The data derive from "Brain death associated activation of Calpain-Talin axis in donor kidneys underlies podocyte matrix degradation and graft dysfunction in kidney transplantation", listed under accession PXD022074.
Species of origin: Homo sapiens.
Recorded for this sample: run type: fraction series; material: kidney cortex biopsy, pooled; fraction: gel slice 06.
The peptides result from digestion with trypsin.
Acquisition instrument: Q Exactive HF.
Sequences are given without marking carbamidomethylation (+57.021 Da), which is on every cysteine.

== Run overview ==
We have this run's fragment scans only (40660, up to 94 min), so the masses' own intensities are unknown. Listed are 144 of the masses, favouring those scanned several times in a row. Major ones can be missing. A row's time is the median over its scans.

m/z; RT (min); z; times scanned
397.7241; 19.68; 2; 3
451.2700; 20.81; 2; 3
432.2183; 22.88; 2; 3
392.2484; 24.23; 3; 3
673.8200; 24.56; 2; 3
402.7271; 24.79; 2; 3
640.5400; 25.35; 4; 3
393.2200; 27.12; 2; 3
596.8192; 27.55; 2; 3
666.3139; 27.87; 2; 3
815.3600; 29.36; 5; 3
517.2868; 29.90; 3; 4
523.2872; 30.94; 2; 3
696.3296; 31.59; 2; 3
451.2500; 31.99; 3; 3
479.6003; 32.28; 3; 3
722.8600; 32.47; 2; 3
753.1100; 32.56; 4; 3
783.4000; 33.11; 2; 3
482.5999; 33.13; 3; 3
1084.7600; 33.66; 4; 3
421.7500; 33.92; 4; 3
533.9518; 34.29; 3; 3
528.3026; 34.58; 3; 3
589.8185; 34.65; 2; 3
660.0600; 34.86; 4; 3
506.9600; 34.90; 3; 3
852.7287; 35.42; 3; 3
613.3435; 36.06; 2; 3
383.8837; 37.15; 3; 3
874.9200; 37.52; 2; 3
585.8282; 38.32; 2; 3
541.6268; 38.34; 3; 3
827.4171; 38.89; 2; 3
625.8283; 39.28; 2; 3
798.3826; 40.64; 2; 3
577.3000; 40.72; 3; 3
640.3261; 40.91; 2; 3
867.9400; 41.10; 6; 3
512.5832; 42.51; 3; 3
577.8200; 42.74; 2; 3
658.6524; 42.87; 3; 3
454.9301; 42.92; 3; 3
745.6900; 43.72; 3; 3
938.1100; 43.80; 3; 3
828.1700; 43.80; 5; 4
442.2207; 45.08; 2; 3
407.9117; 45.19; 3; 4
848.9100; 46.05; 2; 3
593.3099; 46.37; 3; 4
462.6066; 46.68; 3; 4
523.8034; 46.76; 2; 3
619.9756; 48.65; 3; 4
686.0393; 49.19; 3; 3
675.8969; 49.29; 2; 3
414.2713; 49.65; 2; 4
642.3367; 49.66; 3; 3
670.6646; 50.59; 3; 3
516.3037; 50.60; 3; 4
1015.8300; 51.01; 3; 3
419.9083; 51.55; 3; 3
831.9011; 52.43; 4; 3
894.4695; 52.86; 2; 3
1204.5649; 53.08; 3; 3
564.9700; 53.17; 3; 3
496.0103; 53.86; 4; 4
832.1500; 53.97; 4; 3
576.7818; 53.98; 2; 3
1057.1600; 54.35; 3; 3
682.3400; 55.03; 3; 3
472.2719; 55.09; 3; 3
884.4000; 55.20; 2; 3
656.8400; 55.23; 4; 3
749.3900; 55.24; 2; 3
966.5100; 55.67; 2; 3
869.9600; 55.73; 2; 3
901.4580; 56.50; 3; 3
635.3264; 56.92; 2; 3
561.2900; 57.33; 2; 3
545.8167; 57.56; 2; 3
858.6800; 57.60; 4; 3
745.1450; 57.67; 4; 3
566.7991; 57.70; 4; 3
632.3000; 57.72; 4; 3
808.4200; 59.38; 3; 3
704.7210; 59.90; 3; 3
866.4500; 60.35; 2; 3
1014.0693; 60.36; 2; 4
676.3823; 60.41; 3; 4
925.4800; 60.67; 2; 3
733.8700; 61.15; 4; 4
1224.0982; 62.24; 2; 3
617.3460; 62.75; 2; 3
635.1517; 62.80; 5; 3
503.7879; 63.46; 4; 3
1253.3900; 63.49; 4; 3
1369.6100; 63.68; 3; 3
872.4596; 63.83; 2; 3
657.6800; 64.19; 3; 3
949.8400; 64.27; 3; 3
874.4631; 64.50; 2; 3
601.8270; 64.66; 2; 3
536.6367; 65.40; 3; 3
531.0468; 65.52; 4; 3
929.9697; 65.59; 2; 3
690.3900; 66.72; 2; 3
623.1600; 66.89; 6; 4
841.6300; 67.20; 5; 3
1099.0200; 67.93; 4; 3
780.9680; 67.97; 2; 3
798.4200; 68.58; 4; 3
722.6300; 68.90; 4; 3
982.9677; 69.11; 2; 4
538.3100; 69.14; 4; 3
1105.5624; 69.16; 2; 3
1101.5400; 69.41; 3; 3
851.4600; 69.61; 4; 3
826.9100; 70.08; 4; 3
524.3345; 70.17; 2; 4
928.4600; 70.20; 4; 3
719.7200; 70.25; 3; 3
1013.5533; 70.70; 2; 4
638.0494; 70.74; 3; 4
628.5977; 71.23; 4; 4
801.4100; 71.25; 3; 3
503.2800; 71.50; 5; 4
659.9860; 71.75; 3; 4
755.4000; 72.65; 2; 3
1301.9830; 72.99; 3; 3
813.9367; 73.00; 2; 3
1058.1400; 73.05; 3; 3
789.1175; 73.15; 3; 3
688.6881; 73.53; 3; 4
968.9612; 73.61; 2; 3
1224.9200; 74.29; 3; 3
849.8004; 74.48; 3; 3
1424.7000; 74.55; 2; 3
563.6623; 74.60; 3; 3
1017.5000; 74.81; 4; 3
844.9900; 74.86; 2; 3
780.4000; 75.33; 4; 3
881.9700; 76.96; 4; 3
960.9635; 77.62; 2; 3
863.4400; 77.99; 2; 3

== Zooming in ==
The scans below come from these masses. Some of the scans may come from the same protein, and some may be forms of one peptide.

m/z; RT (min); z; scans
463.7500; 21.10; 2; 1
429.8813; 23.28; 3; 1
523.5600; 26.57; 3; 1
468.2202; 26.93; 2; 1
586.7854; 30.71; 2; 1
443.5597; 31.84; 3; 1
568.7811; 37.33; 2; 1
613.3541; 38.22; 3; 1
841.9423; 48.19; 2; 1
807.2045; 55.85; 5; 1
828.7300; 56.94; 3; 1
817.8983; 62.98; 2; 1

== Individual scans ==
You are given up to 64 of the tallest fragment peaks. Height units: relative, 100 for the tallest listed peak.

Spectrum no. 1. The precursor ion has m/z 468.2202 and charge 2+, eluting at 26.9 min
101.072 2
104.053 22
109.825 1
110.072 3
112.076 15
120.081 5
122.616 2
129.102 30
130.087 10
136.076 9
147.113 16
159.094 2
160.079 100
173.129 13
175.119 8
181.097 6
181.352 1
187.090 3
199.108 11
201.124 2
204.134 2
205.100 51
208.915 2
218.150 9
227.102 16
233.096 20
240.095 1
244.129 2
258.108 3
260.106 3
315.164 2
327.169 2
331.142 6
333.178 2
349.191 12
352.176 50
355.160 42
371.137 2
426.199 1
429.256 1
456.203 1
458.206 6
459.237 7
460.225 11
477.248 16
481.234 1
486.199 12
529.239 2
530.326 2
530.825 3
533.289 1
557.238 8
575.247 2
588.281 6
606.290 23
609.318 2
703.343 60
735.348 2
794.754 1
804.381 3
Interpretation: MTPEQMAK, secure, 99%
Source protein: Unconventional myosin-VI (MYO6, Q9UM54)
Annotation:
y6: 703.343
a2: 205.100
y6++: 352.176
PEQ internal: 355.160
y1-H2O: 129.102
y5: 606.290
imm(M): 104.053
b2: 233.096
y4: 477.248
PE internal: 227.102
y1: 147.113
y3: 349.191
PEQM internal: 486.199
y4-NH3: 460.225
TP internal: 199.108
y1-NH3: 130.087
y2: 218.150
PEQMA internal: 557.238
y4-H2O: 459.237
y5-H2O: 588.281
TP-H2O internal: 181.097
QMA internal: 331.142
EQ internal: 258.108
QM internal: 260.106
imm(Q): 101.072
y2-NH3: 201.124

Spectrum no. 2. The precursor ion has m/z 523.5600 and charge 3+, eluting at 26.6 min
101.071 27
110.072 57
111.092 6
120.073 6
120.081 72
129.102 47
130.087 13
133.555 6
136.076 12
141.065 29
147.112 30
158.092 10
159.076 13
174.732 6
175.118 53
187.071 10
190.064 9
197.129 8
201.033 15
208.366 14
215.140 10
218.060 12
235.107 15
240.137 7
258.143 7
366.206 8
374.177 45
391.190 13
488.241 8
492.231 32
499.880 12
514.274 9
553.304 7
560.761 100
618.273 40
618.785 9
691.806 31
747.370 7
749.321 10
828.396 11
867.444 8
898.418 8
Interpretation: ADFDHYTGRDSER, probable, 90%
Source protein: Pleckstrin homology-like domain family B member 2 (PHLDB2, Q86SQ0)
Annotation:
y9++: 560.761
imm(F): 120.081
imm(H): 110.072
y1: 175.118
y10++: 618.273
y8++: 492.231
y11++: 691.806
a2: 159.076
y3: 391.190
imm(Y): 136.076
y12+++: 499.880
y12++: 749.321
b2: 187.071
y1-NH3: 158.092

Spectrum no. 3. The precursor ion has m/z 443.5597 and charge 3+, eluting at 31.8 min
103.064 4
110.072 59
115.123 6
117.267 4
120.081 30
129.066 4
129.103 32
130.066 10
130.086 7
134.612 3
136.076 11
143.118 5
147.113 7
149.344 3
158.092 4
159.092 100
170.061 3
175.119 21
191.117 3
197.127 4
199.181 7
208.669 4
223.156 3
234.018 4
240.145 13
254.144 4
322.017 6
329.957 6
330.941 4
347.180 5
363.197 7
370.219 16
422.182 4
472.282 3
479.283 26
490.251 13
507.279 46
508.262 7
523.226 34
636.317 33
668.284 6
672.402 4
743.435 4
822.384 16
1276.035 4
Interpretation: RVNHWLTCSR, secure, 99%
Source protein: Unconventional myosin-VI (MYO6, Q9UM54)
Annotation:
imm(W): 159.092
imm(H): 110.072
b4: 507.279
y4: 523.226
y5: 636.317
b2-NH3++: 120.081
a4: 479.283
y1: 175.119
b3: 370.219
y6: 822.384
b4-NH3: 490.251
b5++: 347.180
y1-NH3: 158.092
b4++: 254.144
y3: 422.182

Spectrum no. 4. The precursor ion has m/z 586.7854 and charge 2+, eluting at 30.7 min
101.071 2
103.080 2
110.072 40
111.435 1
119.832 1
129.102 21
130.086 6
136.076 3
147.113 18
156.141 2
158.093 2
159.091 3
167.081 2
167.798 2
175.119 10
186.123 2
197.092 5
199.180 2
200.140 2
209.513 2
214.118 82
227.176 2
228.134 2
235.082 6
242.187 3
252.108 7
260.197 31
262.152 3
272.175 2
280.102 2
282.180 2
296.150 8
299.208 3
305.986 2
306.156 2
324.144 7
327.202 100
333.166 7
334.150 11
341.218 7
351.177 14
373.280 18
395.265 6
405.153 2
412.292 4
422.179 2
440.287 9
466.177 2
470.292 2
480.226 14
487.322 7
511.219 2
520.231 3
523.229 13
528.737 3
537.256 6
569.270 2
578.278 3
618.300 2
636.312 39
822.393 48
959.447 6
Against scan 3, this peptide measures about 156.10 Da lighter. The peaks in common include scan 3's y1, y3, y4, y5 and y6. Moved by the same mass: that scan's b3 to 214.118 (b2 here), b4 to 351.177 (b3 here).
Interpretation: VNHWLTCSR, secure, 99%
Source protein: Unconventional myosin-VI (MYO6, Q9UM54)
Annotation:
b2: 214.118
y6: 822.393
imm(H): 110.072
y5: 636.312
y7++: 480.226
b3: 351.177
y4: 523.229
b3-NH3: 334.150
y1: 175.119
HW-CO internal: 296.150
HW internal: 324.144
NH internal: 252.108
b3-H2O: 333.166
b4: 537.256
y7: 959.447
b2-NH3: 197.092
imm(W): 159.091
y8-NH3++: 528.737
b4-NH3: 520.231
y2: 262.152
y5-H2O: 618.300
y3: 422.179
a2: 186.123
y3-NH3: 405.153
y1-NH3: 158.093

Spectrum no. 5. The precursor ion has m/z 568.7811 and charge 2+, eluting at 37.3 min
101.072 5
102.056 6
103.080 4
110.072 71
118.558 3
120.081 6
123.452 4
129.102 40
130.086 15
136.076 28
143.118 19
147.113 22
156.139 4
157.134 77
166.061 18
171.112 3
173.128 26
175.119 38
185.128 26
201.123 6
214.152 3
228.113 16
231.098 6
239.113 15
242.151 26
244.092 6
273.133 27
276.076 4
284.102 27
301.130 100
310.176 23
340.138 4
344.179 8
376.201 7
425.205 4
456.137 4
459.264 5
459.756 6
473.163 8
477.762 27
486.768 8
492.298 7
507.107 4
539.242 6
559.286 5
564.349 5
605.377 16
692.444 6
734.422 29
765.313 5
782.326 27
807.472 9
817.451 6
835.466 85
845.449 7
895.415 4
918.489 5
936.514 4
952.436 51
Interpretation: ALGLNENDYK, secure, 99%
Source protein: Unconventional myosin-VI (MYO6, Q9UM54)
Annotation:
a2: 157.134
y8: 952.436
y1-H2O: 129.102
imm(Y): 136.076
y6: 782.326
b2: 185.128
b3: 242.151
y2: 310.176
y1: 147.113
y1-NH3: 130.086
NEND internal: 473.163
y4: 539.242
imm(E): 102.056
y3: 425.205
y7: 895.415
a3: 214.152

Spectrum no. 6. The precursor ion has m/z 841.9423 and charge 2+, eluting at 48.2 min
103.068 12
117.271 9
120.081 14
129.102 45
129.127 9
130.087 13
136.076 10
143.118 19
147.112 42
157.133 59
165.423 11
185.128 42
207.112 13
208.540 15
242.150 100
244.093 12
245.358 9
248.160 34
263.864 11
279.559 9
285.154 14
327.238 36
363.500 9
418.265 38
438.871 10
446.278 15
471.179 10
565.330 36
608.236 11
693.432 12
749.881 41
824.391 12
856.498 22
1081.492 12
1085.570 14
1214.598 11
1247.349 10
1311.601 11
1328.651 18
Compared with scan 5, this peptide measures about 546.32 Da heavier. Shared peaks include scan 5's b2, b3 and y1. Moved by the same mass: scan 5's y2 to 856.498 (y7 here), y4 to 1085.570 (y9 here), y6 to 1328.651 (y11 here).
Interpretation: ALGLNENDYKFGLTK, secure, 99%
Source protein: Unconventional myosin-VI (MYO6, Q9UM54)
Annotation:
b3: 242.150
a2: 157.133
y1-H2O: 129.102
y1: 147.112
b2: 185.128
y13++: 749.881
y4: 418.265
y5: 565.330
y2: 248.160
y7: 856.498
y11: 1328.651
KFGL internal: 446.278
GLN internal: 285.154
imm(F): 120.081
y9: 1085.570
y1-NH3: 130.087
y6: 693.432
NE internal: 244.093
y10: 1214.598
y11-NH3: 1311.601
imm(Y): 136.076

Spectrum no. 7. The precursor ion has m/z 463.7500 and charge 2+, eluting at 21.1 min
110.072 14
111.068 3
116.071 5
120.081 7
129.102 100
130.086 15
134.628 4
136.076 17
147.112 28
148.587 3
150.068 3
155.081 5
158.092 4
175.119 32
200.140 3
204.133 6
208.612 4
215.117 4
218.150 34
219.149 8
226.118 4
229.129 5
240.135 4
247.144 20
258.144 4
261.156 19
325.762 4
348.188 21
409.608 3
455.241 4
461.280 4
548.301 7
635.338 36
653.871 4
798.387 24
Interpretation: KYSSLSGGK, secure, 99%
Source protein: Pleckstrin homology-like domain family B member 2 (PHLDB2, Q86SQ0)
Annotation:
y1-H2O: 129.102
y7: 635.338
y1: 147.112
y8: 798.387
y4: 348.188
y3: 261.156
imm(Y): 136.076
y1-NH3: 130.086
y6: 548.301
y2: 204.133
LSG internal: 258.144
LSG-H2O internal: 240.135
y5: 461.280
precursor-NH3++: 455.241

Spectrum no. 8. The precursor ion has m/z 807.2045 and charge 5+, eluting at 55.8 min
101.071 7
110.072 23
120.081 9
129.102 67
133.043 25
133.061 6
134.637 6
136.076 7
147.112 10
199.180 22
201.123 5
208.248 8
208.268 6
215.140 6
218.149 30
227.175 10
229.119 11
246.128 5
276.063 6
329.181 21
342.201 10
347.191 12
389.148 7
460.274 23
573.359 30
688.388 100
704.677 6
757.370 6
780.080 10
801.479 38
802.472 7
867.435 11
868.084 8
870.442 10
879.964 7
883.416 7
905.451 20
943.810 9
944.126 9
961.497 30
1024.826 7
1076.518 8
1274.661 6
Interpretation: ILKEEQELYQKEGLGVNEVHYVDNQDCIDLIEAK, probable, 90%
Source protein: Unconventional myosin-VI (MYO6, Q9UM54)
Annotation:
y6: 688.388
y1-H2O: 129.102
y7: 801.479
y5: 573.359
y2: 218.149
y8: 961.497
imm(C(cam)): 133.043
y4: 460.274
imm(H): 110.072
a2: 199.180
y3-H2O: 329.181
b23+++: 905.451
y3: 347.191
EV internal: 229.119
b2: 227.175
IDL internal: 342.201
y1: 147.112
b7: 870.442
y9: 1076.518
DCI internal: 389.148
imm(Q): 101.071
b15++: 879.964
imm(Y): 136.076
b10: 1274.661
DC internal: 276.063
y2-NH3: 201.123

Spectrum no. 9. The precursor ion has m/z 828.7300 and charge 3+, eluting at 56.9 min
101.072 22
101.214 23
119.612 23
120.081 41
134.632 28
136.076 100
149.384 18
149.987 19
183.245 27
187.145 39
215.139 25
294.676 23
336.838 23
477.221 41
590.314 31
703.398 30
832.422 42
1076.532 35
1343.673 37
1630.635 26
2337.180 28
Interpretation: YAELRDTINTSCDIELLAACR, probable, 90%
Source protein: Unconventional myosin-VI (MYO6, Q9UM54)
Annotation:
imm(Y): 136.076
y7: 832.422
y4: 477.221
TI-CO internal: 187.145
b9: 1076.532
y5: 590.314
y6: 703.398
TI internal: 215.139

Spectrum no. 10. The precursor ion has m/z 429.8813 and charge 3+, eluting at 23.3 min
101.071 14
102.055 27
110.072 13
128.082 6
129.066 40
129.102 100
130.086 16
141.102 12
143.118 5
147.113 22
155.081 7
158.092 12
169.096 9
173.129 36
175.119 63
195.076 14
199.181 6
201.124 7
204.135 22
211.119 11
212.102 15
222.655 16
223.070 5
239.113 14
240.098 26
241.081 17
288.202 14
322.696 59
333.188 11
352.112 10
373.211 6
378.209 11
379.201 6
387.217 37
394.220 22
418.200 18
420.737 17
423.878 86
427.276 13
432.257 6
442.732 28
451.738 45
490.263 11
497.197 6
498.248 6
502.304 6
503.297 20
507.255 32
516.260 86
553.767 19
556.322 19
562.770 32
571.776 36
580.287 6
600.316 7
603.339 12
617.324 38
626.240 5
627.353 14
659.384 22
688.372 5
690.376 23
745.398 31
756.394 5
Interpretation: QQEEEAERLR, secure, 99%
Source protein: Unconventional myosin-VI (MYO6, Q9UM54)
Annotation:
precursor-H2O+++: 423.878
y8++: 516.260
y1: 175.119
y5++: 322.696
y7++: 451.738
y6++: 387.217
y9-NH3++: 571.776
y8-H2O++: 507.255
y7-H2O++: 442.732
imm(E): 102.055
b2-NH3: 240.098
y4-NH3: 556.322
y3++: 222.655
y5-NH3: 627.353
a1: 101.071
b2-H2O: 239.113
y2: 288.202
y3-NH3: 427.276
y1-NH3: 158.092
y6-H2O++: 378.209
b4-H2O: 497.197
y9++: 580.287
y6-NH3: 756.394
b5-H2O: 626.240

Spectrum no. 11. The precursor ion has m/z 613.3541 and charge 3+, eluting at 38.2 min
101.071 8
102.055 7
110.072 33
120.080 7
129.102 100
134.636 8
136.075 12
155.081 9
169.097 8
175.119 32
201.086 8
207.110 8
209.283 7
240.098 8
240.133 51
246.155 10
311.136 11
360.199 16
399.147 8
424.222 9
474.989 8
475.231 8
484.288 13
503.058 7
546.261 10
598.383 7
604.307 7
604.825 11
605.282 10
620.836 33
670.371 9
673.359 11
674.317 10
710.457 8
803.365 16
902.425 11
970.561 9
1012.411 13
Interpretation: GTVIKVPLKVEQAN[+0.9840]NAR, probable, 95%
Source protein: Unconventional myosin-VI (MYO6, Q9UM54)
Annotation:
b3-H2O: 240.133
y11++: 620.836
y1: 175.119
y3: 360.199
y7: 803.365
y8: 902.425
y5: 546.261
y2: 246.155
y6: 674.317
y12++: 670.371
y4: 475.231
imm(Q): 101.071
b6: 598.383
imm(E): 102.055

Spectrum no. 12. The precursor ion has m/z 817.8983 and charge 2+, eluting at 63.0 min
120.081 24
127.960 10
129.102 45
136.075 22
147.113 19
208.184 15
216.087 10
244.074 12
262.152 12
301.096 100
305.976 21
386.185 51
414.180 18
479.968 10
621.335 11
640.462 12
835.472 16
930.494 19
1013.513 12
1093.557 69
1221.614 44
Interpretation: [+26.0157]-CGGIQYLQNAIESR, uncertain, 40%
Source protein: Unconventional myosin-VI (MYO6, Q9UM54), if the peptide is right
Annotation:
b3: 301.096
y9: 1093.557
a4: 386.185
y10: 1221.614
imm(Y): 136.075
y8: 930.494
b4: 414.180
b2: 244.074
y2: 262.152

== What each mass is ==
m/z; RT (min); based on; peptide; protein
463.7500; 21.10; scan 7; KYSSLSGGK; PHLDB2
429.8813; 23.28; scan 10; QQEEEAERLR; MYO6
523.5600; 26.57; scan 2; ADFDHYTGRDSER; PHLDB2
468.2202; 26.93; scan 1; MTPEQMAK; MYO6
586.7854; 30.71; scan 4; VNHWLTCSR; MYO6
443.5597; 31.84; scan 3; RVNHWLTCSR; MYO6
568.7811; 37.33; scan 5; ALGLNENDYK; MYO6
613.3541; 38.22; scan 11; GTVIKVPLKVEQAN[+0.9840]NAR; MYO6
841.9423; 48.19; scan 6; ALGLNENDYKFGLTK; MYO6
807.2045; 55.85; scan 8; ILKEEQELYQKEGLGVNEVHYVDNQDCIDLIEAK; MYO6
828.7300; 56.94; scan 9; YAELRDTINTSCDIELLAACR; MYO6
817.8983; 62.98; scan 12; [+26.0157]-CGGIQYLQNAIESR (only a guess); MYO6, if the peptide is right

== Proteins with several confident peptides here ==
- Scans 1, 3, 4, 5, 6, 8, 9, 10 and 11: 9 peptides of Unconventional myosin-VI (MYO6, Q9UM54). These scans cover residues 404-420, 488-521, 741-755, 783-792, 918-927, 1053-1060 and 1091-1111 of its 1294 residues. Scan 12 may belong here too.
- Scans 2 and 7: 2 peptides of Pleckstrin homology-like domain family B member 2 (PHLDB2, Q86SQ0). These scans cover residues 126-138 and 810-818 of its 1253 residues.